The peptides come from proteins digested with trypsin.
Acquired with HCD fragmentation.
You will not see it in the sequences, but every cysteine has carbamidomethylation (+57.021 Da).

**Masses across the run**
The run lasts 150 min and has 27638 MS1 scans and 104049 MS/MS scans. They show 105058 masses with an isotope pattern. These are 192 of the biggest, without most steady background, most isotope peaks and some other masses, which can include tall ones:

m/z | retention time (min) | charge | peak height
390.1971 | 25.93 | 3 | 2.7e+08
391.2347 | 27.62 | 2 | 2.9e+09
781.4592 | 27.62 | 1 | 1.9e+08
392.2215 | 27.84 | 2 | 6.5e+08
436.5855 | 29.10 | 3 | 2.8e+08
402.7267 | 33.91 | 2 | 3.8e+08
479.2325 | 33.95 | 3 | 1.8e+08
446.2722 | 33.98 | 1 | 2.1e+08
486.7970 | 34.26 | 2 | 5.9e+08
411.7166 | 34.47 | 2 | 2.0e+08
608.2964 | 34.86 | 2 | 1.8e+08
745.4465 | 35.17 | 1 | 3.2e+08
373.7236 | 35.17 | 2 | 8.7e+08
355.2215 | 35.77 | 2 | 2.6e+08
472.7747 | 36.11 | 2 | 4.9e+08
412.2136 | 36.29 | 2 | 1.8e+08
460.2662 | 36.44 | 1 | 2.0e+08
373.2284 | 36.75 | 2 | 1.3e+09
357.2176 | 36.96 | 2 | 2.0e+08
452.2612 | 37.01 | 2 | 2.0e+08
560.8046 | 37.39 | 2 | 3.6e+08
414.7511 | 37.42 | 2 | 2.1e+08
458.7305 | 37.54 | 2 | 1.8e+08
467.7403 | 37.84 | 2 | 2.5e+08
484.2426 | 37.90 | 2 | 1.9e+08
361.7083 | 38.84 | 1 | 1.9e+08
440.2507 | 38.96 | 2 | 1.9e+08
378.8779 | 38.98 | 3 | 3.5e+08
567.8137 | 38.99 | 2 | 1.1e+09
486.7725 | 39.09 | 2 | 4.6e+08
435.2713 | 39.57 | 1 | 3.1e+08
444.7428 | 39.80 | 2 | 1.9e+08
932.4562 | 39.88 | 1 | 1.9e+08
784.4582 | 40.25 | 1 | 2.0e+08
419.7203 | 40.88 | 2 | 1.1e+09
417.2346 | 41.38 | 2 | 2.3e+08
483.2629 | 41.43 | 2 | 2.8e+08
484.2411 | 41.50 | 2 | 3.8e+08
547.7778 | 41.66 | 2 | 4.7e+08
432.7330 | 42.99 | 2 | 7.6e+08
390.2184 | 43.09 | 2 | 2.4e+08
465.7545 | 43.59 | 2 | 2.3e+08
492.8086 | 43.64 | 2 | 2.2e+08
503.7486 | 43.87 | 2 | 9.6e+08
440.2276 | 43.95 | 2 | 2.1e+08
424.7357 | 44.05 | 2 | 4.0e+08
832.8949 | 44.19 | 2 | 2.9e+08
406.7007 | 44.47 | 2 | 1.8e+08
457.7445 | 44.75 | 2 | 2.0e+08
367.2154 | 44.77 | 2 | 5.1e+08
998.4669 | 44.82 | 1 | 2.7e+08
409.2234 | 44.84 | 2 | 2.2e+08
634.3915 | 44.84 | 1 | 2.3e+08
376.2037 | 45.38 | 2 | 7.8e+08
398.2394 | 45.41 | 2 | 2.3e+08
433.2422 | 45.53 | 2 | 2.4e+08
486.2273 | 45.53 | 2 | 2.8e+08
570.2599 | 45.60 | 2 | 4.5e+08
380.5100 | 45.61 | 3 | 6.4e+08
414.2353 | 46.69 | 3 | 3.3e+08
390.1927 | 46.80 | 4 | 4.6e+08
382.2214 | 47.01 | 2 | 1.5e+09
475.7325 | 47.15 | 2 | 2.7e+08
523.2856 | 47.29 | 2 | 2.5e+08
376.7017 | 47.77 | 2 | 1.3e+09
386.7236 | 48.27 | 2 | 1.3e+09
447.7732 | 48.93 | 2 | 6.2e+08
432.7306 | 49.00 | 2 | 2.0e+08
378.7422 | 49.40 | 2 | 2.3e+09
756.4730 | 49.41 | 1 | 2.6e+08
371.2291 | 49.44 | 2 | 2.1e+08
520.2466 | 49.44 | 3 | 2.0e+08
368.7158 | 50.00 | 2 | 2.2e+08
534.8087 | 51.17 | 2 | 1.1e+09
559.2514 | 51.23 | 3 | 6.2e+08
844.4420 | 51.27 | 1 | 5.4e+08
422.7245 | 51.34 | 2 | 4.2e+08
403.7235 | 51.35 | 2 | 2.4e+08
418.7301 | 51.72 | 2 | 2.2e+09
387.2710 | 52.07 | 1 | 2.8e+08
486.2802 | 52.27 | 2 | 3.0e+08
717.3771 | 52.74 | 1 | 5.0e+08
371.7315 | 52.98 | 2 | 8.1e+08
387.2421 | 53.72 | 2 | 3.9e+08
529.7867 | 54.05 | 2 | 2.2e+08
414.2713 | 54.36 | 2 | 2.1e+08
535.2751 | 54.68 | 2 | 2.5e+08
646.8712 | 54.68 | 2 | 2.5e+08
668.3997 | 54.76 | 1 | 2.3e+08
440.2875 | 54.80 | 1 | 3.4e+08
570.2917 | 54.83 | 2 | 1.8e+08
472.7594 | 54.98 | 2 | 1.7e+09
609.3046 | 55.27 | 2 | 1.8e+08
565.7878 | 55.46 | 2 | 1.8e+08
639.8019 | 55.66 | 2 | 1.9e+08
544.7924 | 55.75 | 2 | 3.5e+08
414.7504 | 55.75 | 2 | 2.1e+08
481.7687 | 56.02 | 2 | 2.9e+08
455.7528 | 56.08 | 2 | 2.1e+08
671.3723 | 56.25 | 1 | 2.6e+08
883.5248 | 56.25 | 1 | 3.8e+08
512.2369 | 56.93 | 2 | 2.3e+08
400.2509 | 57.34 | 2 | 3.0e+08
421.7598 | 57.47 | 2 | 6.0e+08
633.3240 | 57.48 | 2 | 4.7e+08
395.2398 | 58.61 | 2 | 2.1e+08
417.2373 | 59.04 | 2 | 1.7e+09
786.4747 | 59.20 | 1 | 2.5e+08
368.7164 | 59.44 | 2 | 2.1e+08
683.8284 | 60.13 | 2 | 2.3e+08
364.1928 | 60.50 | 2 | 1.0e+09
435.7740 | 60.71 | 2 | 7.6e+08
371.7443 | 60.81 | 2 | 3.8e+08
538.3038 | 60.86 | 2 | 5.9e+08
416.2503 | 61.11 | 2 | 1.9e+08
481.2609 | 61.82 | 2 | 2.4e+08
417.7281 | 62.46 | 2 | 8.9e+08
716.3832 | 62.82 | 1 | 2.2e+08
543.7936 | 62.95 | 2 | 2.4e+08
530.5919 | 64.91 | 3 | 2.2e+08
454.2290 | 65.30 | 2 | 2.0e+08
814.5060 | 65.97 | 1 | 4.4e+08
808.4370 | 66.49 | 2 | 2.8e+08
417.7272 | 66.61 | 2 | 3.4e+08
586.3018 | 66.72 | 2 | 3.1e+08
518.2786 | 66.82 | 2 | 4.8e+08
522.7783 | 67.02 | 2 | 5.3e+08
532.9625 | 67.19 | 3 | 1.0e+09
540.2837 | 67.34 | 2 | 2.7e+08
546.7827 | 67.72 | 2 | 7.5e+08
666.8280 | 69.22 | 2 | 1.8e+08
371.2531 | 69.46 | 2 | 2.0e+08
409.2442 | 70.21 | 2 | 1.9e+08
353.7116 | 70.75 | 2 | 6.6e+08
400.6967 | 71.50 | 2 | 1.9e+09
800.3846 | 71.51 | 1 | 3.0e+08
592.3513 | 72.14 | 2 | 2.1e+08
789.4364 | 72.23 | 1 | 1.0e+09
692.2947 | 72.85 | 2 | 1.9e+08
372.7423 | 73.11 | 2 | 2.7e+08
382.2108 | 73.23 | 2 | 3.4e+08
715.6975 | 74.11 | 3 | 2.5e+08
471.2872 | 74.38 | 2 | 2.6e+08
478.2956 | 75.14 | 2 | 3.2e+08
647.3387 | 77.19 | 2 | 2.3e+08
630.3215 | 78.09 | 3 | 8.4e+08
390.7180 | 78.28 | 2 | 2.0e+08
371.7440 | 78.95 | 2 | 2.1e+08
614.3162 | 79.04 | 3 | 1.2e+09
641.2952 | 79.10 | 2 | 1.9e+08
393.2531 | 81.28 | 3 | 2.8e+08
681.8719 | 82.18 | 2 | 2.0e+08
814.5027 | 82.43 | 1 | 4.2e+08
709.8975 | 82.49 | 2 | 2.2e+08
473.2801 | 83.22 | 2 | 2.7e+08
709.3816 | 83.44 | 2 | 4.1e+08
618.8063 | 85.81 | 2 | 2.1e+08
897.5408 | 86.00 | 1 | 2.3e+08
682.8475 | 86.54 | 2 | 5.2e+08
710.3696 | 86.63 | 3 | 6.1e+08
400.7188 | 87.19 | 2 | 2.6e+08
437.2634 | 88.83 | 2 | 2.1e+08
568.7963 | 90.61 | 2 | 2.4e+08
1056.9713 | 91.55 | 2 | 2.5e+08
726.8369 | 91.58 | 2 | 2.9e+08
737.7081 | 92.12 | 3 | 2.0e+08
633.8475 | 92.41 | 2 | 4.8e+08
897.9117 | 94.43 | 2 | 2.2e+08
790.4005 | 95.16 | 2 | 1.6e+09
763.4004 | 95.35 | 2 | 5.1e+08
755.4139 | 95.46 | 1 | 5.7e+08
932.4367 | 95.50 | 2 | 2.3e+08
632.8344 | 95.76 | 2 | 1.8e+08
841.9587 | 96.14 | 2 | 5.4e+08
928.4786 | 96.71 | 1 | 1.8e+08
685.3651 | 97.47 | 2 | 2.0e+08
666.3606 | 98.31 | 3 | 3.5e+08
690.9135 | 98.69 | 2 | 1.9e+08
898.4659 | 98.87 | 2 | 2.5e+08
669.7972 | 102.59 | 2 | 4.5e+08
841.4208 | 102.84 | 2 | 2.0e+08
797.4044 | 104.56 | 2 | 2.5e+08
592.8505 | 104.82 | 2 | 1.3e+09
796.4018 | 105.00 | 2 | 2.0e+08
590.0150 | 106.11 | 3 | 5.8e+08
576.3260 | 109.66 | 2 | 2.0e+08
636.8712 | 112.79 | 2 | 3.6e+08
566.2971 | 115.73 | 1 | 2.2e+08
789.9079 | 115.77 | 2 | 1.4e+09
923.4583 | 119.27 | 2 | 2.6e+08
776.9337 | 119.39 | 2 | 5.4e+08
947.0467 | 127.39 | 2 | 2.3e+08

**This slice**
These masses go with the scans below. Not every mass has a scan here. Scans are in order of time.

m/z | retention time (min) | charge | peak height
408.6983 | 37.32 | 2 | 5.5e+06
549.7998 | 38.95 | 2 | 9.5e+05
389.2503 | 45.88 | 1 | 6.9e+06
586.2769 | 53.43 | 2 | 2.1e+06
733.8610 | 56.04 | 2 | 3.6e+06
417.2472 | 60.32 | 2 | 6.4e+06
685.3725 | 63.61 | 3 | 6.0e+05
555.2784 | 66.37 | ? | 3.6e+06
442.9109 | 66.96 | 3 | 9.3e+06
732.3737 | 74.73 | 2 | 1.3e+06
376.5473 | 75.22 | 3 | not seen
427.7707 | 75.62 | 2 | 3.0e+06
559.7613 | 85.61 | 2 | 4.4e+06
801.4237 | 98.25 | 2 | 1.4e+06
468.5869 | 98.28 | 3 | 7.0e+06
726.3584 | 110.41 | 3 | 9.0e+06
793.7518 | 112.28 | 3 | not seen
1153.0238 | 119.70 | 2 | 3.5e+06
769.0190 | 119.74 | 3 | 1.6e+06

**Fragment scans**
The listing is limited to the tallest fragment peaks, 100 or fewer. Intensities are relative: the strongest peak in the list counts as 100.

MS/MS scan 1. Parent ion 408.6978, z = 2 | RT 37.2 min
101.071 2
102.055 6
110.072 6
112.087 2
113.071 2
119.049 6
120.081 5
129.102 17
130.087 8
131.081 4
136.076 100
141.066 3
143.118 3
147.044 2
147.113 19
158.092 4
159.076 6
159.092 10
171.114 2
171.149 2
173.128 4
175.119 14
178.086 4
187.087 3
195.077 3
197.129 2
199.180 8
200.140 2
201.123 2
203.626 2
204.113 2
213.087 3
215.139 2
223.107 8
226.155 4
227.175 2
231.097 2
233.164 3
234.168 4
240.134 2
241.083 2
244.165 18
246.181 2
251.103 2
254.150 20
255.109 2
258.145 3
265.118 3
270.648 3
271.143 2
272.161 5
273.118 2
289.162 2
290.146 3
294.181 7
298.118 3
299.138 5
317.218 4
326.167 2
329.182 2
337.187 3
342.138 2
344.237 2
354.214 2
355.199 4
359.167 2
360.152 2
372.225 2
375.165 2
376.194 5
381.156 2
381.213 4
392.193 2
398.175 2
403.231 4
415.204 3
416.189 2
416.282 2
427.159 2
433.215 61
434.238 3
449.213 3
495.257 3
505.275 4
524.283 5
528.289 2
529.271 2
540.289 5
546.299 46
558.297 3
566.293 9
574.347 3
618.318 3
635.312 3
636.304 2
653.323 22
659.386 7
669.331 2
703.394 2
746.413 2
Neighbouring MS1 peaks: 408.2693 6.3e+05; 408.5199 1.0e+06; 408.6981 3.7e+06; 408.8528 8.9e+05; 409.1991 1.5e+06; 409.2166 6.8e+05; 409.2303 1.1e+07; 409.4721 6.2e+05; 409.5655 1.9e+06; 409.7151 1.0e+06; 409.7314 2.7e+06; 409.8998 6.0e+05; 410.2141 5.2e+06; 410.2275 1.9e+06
Peptide matches:
  YSANSFK (0.99)
Peak identities: 120.081 = imm F, 129.102 = y(1)-H2O, 130.087 = y(1)-NH3, 136.076 = imm Y, 147.113 = y(1), 223.107 = a(2), 251.103 = b(2), 255.109 = int SAN-H2O, 273.118 = int SAN, 294.181 = y(2), 360.152 = int SANS, 381.213 = y(3), 495.257 = y(4), 566.293 = y(5), 635.312 = y(6)-H2O, 636.304 = y(6)-NH3, 653.323 = y(6)

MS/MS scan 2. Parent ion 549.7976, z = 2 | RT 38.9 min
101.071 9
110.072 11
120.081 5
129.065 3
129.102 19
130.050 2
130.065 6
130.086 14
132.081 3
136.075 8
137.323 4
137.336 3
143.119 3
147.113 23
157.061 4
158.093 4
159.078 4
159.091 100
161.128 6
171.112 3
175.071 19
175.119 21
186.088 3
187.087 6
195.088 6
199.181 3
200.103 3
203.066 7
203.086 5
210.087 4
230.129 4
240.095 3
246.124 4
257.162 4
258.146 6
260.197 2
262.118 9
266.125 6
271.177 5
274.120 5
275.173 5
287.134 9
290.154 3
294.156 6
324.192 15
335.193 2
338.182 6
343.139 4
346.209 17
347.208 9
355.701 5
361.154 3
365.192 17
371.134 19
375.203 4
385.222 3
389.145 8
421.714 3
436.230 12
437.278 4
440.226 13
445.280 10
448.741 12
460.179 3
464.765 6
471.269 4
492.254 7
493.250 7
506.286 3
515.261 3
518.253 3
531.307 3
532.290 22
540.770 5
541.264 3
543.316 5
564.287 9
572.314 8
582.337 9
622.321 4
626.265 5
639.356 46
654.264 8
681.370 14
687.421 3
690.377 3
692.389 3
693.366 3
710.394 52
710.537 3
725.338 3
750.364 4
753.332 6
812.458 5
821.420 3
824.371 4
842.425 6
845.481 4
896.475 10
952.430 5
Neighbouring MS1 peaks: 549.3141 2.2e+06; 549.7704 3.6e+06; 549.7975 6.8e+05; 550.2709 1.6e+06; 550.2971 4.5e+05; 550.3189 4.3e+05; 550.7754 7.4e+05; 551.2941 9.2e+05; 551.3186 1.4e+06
Peptide matches: no reliable match
Seems to contain ions of: DSWAGHVAQK, 2+, precursor 549.77. Ions: 147.113 = y(1), 203.066 = b(2), 275.173 = y(2), 346.209 = y(3), 389.145 = b(3), 445.280 = y(4), 582.337 = y(5), 639.356 = y(6), 654.264 = b(6), 710.394 = y(7), 753.332 = b(7), 824.371 = b(8), 896.475 = y(8), 952.430 = b(9)

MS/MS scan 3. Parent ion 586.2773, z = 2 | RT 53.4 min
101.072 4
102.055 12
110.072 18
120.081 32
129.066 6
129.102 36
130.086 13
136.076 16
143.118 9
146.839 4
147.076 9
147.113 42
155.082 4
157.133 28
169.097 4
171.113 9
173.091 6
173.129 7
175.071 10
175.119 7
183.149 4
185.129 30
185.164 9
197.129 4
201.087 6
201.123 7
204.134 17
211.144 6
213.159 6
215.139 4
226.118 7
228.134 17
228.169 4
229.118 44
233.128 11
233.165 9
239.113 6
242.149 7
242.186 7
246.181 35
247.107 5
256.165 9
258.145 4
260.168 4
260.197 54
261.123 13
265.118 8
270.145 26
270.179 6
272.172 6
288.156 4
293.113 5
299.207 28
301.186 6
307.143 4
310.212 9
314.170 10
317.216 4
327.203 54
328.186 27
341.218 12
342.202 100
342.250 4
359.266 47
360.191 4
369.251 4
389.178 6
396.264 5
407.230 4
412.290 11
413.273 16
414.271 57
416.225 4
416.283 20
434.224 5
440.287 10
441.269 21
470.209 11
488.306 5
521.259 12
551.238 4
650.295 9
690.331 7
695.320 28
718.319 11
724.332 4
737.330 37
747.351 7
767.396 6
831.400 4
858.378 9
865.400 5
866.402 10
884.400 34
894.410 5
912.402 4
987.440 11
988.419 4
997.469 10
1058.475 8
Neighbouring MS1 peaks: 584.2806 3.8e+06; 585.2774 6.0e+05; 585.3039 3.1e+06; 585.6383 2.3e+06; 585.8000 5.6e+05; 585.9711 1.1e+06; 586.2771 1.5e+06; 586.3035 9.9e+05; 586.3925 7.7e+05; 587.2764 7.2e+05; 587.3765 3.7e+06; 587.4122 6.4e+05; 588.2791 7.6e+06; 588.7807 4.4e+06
Peptide matches:
  LAEYPQYCK (0.95)
Peak identities: 101.072 = imm Q, 102.055 = imm E, 129.102 = y(1)-H2O, 130.086 = y(1)-NH3, 136.076 = imm Y, 147.113 = y(1), 157.133 = a(2), 185.129 = b(2), 307.143 = y(2), 314.170 = b(3), 470.209 = y(3), 695.320 = y(5), 858.378 = y(6), 865.400 = b(7), 987.440 = y(7), 1058.475 = y(8)
Probable co-eluting peptide: SSLFSESGTEK, 2+, precursor 586.28. Ions: 175.071 = b(2), 288.156 = b(3), 434.224 = y(4), 521.259 = y(5), 650.295 = y(6), 737.330 = y(7), 884.400 = y(8)

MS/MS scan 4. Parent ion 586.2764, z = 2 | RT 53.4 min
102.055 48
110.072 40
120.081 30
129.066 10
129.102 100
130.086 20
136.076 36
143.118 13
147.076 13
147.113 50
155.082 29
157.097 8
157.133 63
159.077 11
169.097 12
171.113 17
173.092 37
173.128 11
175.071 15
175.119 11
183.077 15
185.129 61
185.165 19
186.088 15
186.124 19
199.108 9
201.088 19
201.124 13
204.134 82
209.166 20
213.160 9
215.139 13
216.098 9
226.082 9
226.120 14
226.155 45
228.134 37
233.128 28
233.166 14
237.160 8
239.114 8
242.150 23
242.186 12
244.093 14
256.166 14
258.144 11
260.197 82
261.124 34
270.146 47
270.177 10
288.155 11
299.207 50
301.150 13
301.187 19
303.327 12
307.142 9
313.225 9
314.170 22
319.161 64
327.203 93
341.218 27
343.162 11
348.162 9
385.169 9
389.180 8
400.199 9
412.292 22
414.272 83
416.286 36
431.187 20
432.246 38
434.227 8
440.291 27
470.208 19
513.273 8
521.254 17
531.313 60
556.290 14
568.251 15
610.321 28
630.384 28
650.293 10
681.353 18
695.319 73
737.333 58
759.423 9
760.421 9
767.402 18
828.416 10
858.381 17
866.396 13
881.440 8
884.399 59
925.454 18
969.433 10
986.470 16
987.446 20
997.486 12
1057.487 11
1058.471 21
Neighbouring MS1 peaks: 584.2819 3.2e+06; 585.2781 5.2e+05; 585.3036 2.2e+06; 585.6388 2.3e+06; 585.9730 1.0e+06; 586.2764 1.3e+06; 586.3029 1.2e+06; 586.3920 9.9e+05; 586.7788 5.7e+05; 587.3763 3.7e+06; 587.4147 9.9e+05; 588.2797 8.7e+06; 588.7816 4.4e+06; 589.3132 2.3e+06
Same precursor as scan 3 and at about the same time. Recurring here: that scan's b(2), b(3), y(1), y(2), y(3), y(5), y(6) and y(8).
Peptide matches:
  LAEYPQYCK (0.99)
Peak identities: 102.055 = imm E, 129.102 = y(1)-H2O, 130.086 = y(1)-NH3, 136.076 = imm Y, 147.113 = y(1), 157.133 = a(2), 185.129 = b(2), 307.142 = y(2), 314.170 = b(3), 348.162 = y(5)++, 470.208 = y(3), 695.319 = y(5), 858.381 = y(6), 1058.471 = y(8)

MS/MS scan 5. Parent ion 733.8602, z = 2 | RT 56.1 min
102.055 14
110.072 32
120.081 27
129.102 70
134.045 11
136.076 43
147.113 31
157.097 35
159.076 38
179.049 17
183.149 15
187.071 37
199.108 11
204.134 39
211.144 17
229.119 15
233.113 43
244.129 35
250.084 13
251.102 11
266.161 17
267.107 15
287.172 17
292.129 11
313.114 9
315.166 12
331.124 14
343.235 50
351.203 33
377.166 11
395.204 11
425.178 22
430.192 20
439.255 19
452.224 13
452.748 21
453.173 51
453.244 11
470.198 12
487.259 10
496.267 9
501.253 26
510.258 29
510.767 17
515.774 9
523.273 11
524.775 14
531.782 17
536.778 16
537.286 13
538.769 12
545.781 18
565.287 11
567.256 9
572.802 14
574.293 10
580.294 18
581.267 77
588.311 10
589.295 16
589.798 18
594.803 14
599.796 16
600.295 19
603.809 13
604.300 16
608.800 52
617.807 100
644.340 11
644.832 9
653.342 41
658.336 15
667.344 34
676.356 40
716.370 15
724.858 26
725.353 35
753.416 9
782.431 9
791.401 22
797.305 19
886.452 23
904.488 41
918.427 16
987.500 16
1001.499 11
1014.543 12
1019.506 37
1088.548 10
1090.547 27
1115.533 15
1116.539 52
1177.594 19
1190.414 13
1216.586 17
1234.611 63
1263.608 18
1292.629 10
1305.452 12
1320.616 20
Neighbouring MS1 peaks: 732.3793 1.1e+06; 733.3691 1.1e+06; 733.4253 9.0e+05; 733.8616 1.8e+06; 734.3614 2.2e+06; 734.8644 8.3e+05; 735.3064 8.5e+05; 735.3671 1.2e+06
Peptide matches: unidentified
Seems to contain ions of: YDDDYDDDGYGR, 2+, precursor 734.76. Ions: 395.204 = y(3), 452.224 = y(4), 567.256 = y(5), 797.305 = y(7), 1305.452 = y(11)

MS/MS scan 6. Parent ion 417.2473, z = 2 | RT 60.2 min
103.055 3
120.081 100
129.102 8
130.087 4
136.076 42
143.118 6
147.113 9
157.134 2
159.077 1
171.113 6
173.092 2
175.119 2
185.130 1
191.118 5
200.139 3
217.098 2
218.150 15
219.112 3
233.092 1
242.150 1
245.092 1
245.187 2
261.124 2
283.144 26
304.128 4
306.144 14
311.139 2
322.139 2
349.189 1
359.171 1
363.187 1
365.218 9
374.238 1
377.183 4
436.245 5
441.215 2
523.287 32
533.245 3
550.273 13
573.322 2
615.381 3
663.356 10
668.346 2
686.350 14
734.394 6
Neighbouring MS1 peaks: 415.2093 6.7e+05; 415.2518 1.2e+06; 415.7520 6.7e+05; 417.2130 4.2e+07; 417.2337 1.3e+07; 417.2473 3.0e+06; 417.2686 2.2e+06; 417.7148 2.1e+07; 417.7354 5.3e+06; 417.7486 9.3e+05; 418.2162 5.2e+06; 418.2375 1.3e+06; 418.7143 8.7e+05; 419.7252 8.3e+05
Peptide matches:
  AFLQVGAK (0.55)
Peak identities: 120.081 = imm F, 129.102 = y(1)-H2O, 130.087 = y(1)-NH3, 147.113 = y(1), 191.118 = a(2), 200.139 = y(2)-H2O, 218.150 = y(2), 219.112 = b(2), 374.238 = y(4), 615.381 = y(6)

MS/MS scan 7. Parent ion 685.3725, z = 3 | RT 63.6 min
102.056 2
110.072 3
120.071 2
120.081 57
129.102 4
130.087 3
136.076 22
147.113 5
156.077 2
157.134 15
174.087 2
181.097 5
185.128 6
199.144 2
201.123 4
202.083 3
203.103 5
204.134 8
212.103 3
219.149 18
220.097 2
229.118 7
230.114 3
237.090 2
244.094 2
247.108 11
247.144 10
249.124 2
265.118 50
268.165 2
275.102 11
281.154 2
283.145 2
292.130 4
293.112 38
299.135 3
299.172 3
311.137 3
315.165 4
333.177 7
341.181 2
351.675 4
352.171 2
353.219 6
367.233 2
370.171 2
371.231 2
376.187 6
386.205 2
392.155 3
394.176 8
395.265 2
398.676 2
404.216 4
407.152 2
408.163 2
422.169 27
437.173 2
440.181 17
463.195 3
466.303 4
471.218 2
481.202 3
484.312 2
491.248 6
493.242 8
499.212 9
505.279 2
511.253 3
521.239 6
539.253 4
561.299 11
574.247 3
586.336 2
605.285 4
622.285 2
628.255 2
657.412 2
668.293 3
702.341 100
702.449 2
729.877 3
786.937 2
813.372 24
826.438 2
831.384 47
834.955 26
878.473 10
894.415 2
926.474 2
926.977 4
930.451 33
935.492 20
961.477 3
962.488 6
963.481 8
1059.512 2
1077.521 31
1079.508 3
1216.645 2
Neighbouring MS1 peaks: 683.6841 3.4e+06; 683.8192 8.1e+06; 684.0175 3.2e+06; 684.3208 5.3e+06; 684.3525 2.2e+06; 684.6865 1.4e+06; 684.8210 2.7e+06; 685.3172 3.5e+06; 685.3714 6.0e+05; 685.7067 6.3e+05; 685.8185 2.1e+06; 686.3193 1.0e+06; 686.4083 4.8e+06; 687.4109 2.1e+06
Peptide matches:
  AINSPIIRPSSSNGVPTTSR (0.90)
Peak identities: 157.134 = a(2), 185.128 = b(2), 281.154 = y(5)++, 299.172 = b(3), 386.205 = b(4), 561.299 = y(5), 826.438 = y(16)-NH3++, 834.955 = y(16)++, 878.473 = y(17)++, 926.977 = y(18)-NH3++, 935.492 = y(18)++

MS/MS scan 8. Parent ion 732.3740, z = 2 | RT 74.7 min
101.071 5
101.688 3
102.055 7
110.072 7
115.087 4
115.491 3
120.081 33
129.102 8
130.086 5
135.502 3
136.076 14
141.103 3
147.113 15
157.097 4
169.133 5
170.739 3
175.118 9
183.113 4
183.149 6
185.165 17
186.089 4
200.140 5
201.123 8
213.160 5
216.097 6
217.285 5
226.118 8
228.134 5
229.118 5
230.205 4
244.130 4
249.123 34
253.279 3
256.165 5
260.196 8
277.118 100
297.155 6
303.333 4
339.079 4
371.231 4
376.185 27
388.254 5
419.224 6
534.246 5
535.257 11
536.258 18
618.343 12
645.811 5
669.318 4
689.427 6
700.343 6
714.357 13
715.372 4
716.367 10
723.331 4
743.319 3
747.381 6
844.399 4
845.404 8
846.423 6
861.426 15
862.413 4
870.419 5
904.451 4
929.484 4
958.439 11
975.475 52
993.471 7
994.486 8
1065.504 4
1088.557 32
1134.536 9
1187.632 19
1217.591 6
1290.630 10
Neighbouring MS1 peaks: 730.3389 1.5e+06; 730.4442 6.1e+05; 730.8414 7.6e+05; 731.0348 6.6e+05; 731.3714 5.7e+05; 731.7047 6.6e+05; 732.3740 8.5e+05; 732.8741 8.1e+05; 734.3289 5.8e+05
Peptide matches:
  FEVINNETEQLK (0.99)
Peak identities: 101.071 = imm Q, 102.055 = imm E, 120.081 = imm F, 129.102 = y(1)-H2O, 130.086 = y(1)-NH3, 147.113 = y(1), 185.165 = int VI-CO, 200.140 = int IN-CO, 201.123 = int EV-CO, 213.160 = int VI, 228.134 = int IN, 229.118 = int EV, 249.123 = a(2), 260.196 = y(2), 277.118 = b(2), 371.231 = y(3)-NH3, 376.185 = b(3), 388.254 = y(3), 618.343 = y(5), 747.381 = y(6), 844.399 = y(7)-NH3, 861.426 = y(7), 958.439 = y(8)-NH3, 975.475 = y(8), 1088.557 = y(9), 1187.632 = y(10)

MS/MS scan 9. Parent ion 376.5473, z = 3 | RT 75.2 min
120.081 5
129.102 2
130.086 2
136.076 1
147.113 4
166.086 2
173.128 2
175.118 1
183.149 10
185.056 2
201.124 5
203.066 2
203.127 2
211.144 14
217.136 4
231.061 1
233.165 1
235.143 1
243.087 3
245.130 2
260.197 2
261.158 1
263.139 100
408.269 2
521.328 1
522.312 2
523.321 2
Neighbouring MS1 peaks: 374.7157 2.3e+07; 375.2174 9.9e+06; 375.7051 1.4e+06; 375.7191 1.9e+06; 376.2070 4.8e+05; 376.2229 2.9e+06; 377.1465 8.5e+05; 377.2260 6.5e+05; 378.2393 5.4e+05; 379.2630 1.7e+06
Peptide matches: none found

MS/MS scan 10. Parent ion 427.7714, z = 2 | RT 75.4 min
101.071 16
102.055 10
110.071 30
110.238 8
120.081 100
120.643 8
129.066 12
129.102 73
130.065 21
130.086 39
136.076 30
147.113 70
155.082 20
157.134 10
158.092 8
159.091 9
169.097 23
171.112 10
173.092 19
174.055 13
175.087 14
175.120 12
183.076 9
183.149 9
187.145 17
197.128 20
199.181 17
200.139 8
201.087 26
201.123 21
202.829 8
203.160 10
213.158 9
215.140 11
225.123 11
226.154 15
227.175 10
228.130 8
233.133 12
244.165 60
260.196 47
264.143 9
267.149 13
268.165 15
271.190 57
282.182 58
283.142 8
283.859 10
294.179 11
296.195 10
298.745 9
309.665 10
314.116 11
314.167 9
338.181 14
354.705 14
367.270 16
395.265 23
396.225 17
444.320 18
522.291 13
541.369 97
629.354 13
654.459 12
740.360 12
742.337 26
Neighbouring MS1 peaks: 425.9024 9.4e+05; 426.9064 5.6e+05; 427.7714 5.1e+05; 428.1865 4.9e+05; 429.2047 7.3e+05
Peptide matches:
  EAIPALIK (0.95)
Peak identities: 102.055 = a(1), 129.102 = y(1)-H2O, 130.086 = y(1)-NH3, 147.113 = y(1), 173.092 = a(2), 183.076 = b(2)-H2O, 201.087 = b(2), 260.196 = y(2), 271.190 = y(5)++, 282.182 = int AIP, 314.167 = b(3), 395.265 = int IPAL, 444.320 = y(4), 541.369 = y(5), 654.459 = y(6)

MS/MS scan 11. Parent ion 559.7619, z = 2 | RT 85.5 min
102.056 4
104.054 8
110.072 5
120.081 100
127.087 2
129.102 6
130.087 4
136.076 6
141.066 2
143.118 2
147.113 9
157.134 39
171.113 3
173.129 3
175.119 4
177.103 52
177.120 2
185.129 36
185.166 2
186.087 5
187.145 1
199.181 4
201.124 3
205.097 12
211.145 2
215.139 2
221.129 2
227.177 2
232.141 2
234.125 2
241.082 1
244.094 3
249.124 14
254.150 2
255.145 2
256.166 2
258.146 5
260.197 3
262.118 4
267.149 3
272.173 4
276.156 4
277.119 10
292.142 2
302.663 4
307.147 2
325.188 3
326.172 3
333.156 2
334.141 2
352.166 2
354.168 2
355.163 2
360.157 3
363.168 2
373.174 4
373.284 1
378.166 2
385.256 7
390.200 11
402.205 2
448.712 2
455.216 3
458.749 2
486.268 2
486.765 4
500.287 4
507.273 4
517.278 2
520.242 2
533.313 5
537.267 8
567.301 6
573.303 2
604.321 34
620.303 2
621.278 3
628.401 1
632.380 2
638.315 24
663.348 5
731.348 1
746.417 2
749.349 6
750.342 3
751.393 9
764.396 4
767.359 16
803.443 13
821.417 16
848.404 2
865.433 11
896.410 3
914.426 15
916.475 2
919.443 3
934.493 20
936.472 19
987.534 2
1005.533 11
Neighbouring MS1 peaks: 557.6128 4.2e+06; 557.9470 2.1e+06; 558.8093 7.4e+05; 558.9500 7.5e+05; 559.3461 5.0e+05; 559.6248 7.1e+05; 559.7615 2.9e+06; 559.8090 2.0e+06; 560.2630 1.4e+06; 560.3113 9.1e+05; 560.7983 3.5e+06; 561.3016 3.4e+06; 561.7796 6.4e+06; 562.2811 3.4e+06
Peptide matches:
  GFFETFNEK (0.99)
Peak identities: 102.056 = imm E, 120.081 = imm F, 129.102 = y(1)-H2O, 130.087 = y(1)-NH3, 147.113 = y(1), 177.103 = a(2), 205.097 = b(2), 221.129 = int TF-CO, 234.125 = int FN-CO, 244.094 = int NE, 249.124 = int TF, 258.146 = y(2)-H2O, 262.118 = int FN, 276.156 = y(2), 277.119 = int FE, 352.166 = b(3), 360.157 = int FET-H2O, 363.168 = int TFN, 373.174 = y(3)-NH3, 378.166 = int FET, 390.200 = y(3), 448.712 = y(7)-H2O++, 520.242 = y(4)-NH3, 537.267 = y(4), 620.303 = y(5)-H2O, 638.315 = y(5), 749.349 = y(6)-H2O, 767.359 = y(6), 896.410 = y(7)-H2O, 914.426 = y(7)

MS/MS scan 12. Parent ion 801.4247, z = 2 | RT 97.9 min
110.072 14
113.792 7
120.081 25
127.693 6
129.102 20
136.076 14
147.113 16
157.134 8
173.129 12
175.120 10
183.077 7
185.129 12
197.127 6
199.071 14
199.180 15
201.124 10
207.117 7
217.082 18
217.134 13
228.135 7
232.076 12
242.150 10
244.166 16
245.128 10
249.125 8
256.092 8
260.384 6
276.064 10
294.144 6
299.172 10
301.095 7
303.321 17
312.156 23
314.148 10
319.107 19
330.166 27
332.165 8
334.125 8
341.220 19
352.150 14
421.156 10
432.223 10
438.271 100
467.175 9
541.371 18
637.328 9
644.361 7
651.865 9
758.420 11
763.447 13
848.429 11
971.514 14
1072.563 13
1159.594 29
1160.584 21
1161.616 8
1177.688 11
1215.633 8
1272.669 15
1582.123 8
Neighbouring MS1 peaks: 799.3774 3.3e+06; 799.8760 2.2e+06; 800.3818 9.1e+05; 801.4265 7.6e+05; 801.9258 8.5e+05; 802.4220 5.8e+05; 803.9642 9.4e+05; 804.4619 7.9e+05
Peptide matches:
  ESIISTGSEFLPPPK (0.99)
Peak identities: 120.081 = imm F, 129.102 = y(1)-H2O, 147.113 = y(1), 199.071 = b(2)-H2O, 217.082 = b(2), 244.166 = y(2), 312.156 = b(3)-H2O, 330.166 = b(3), 341.220 = y(3), 438.271 = y(4), 971.514 = y(9), 1072.563 = y(10), 1159.594 = y(11), 1272.669 = y(12)

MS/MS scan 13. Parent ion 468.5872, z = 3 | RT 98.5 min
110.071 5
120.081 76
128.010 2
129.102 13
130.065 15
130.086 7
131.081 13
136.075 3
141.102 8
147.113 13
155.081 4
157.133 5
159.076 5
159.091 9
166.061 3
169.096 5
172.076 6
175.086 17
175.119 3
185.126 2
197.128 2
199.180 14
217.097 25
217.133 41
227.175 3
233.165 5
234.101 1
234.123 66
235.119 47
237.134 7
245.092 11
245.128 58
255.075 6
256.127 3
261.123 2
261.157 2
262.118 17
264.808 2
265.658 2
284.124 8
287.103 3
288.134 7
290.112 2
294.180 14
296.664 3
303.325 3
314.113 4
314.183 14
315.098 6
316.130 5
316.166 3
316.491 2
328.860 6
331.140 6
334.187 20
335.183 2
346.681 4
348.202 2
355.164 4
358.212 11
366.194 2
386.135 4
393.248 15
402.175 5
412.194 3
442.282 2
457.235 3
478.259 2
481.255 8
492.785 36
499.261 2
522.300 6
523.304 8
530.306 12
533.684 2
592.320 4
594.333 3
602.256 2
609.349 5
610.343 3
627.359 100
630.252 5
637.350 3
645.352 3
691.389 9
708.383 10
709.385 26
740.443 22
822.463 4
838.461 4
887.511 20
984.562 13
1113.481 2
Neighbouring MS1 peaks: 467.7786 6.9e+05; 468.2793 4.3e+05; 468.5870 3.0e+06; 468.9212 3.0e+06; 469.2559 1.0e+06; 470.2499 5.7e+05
Peptide matches:
  NFSAPFIPHVFK (0.99)
Peak identities: 110.071 = imm H, 120.081 = imm F, 129.102 = y(1)-H2O, 130.086 = y(1)-NH3, 131.081 = int SA-CO, 141.102 = int AP-CO, 147.113 = y(1), 159.076 = int SA, 169.096 = int AP, 197.128 = y(3)++, 217.133 = int PF-CO, 233.165 = int FI-CO, 234.123 = a(2), 235.119 = int PH, 237.134 = int HV, 245.092 = b(2)-NH3, 245.128 = int PF, 256.127 = int SAP, 261.157 = int FI, 262.118 = b(2), 265.658 = y(4)++, 294.180 = y(2), 314.183 = y(5)++, 316.166 = int APF, 331.140 = b(3)-H2O, 334.187 = int PHV, 348.202 = int IPH, 358.212 = int PFI, 393.248 = y(3), 402.175 = b(4)-H2O, 481.255 = int PHVF, 492.785 = y(8)++, 530.306 = y(4), 592.320 = int PFIPH, 627.359 = y(5), 645.352 = y(11)++, 691.389 = int PFIPHV, 740.443 = y(6), 887.511 = y(7), 984.562 = y(8)

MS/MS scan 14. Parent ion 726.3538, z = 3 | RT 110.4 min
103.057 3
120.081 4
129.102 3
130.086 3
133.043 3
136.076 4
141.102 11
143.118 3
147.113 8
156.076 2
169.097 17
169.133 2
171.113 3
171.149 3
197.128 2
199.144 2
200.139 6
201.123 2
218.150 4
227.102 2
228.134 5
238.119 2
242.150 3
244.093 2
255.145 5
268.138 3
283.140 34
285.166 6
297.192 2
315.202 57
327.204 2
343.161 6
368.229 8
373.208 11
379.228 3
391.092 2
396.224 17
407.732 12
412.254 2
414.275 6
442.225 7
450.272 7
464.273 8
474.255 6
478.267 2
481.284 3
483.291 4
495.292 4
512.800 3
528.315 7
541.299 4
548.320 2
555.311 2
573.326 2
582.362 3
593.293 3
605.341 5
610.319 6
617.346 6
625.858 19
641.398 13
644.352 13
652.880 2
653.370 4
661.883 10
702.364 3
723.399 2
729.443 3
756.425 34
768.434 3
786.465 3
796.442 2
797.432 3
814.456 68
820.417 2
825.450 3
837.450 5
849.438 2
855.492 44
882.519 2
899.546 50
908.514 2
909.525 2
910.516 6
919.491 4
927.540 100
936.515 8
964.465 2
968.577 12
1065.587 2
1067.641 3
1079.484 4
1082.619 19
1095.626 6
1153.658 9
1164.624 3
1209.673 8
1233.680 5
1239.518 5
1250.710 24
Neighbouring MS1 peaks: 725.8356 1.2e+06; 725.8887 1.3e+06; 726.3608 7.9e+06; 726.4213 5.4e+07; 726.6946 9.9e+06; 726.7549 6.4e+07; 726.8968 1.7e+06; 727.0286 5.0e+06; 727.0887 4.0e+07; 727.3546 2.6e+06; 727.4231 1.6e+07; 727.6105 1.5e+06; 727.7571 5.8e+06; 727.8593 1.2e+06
Peptide matches:
  AVIQAVDQICDDFEVTPEK (0.90)
Peak identities: 120.081 = imm F, 129.102 = y(1)-H2O, 130.086 = y(1)-NH3, 133.043 = imm C(cam), 143.118 = a(2), 147.113 = y(1), 171.113 = b(2), 373.208 = y(3), 412.254 = b(4), 474.255 = y(4), 483.291 = b(5), 555.311 = y(5)-H2O, 573.326 = y(5), 582.362 = b(6), 702.364 = y(6), 825.450 = b(8), 849.438 = y(7), 964.465 = y(8), 1079.484 = y(9), 1239.518 = y(10)

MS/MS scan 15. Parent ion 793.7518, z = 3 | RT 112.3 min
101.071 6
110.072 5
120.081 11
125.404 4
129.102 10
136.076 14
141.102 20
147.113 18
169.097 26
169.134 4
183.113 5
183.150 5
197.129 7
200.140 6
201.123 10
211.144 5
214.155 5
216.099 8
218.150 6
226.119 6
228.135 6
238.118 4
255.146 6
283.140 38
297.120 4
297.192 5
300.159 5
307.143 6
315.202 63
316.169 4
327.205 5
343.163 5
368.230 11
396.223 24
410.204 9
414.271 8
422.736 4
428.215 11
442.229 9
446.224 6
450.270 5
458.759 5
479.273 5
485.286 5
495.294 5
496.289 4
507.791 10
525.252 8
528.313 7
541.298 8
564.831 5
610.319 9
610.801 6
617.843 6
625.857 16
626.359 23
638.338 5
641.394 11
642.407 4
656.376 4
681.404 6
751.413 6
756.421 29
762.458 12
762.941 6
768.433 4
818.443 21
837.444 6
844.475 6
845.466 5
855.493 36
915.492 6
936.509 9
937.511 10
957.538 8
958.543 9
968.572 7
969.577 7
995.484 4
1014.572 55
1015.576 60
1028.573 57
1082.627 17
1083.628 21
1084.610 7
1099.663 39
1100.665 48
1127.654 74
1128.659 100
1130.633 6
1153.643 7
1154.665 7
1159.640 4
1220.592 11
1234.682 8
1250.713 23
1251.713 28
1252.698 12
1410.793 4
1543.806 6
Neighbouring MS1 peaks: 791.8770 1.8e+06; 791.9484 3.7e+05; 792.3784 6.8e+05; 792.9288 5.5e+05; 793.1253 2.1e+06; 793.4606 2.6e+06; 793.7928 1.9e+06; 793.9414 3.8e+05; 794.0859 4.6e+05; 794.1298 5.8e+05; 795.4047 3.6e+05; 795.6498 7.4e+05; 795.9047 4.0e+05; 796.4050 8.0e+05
Peptide matches:
  TNQIEIHPLLPQDELIAFCK (0.70)
Peak identities: 101.071 = imm Q, 110.072 = imm H, 120.081 = imm F, 129.102 = y(1)-H2O, 147.113 = y(1), 216.099 = b(2), 307.143 = y(2), 410.204 = b(7)-NH3++, 525.252 = y(4), 610.801 = y(10)++, 638.338 = y(5), 751.413 = y(6), 995.484 = y(8), 1159.640 = b(10), 1220.592 = y(10), 1543.806 = y(13)

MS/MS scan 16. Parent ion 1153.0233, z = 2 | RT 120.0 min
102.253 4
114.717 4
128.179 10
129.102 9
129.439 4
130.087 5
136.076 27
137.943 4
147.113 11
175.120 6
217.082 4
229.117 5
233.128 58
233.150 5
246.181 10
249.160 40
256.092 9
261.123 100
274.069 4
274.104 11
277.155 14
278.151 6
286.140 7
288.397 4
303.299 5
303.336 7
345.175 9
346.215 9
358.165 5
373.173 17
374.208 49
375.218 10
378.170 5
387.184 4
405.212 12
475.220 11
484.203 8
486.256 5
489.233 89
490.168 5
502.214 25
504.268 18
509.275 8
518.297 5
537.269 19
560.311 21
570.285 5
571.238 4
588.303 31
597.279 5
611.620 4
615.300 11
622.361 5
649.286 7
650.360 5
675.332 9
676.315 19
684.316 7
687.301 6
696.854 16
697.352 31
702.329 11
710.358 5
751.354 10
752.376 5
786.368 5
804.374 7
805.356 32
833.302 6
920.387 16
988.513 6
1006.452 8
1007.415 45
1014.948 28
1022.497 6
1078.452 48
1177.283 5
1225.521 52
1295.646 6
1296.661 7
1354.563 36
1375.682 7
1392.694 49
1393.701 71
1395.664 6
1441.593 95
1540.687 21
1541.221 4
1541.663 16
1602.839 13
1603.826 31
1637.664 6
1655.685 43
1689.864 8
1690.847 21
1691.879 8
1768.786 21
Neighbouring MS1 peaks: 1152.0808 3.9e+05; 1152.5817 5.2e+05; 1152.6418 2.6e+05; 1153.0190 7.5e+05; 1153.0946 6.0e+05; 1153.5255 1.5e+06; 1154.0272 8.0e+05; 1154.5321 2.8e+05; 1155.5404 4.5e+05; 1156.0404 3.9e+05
Peptide matches:
  YLPYIDVSEFASDEGDEEVK (0.99)
Peak identities: 129.102 = y(1)-H2O, 130.087 = y(1)-NH3, 136.076 = imm Y, 147.113 = y(1), 217.082 = int SE, 229.117 = int ID, 233.128 = int PY-CO, 246.181 = y(2), 249.160 = a(2), 256.092 = int ASD-H2O, 261.123 = int PY, 274.104 = int ASD, 277.155 = b(2), 346.215 = a(3), 374.208 = b(3), 375.218 = y(3), 486.256 = y(4)-H2O, 489.233 = int PYID, 504.268 = y(4), 509.275 = a(4), 537.269 = b(4), 588.303 = int PYIDV, 622.361 = a(5), 650.360 = b(5), 675.332 = int PYIDVS, 676.315 = y(6), 805.356 = y(7), 920.387 = y(8), 1007.415 = y(9), 1014.948 = y(18)++, 1078.452 = y(10), 1225.521 = y(11), 1354.563 = y(12), 1441.593 = y(13), 1637.664 = y(15)-H2O, 1655.685 = y(15), 1768.786 = y(16)

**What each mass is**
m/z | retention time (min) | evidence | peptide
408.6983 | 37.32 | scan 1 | YSANSFK
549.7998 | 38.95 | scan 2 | unknown
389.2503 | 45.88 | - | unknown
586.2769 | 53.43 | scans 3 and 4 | LAEYPQYCK
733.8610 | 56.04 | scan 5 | unknown
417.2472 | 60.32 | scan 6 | AFLQVGAK (uncertain)
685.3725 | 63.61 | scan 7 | AINSPIIRPSSSNGVPTTSR
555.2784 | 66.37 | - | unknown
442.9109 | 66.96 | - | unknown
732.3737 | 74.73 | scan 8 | FEVINNETEQLK
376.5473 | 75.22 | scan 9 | unknown
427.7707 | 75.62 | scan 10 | EAIPALIK
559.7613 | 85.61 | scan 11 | GFFETFNEK
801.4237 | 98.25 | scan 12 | ESIISTGSEFLPPPK
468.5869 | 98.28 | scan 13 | NFSAPFIPHVFK
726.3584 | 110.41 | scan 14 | AVIQAVDQICDDFEVTPEK
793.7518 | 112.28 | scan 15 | TNQIEIHPLLPQDELIAFCK (uncertain)
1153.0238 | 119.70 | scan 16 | YLPYIDVSEFASDEGDEEVK
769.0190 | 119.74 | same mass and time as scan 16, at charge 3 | YLPYIDVSEFASDEGDEEVK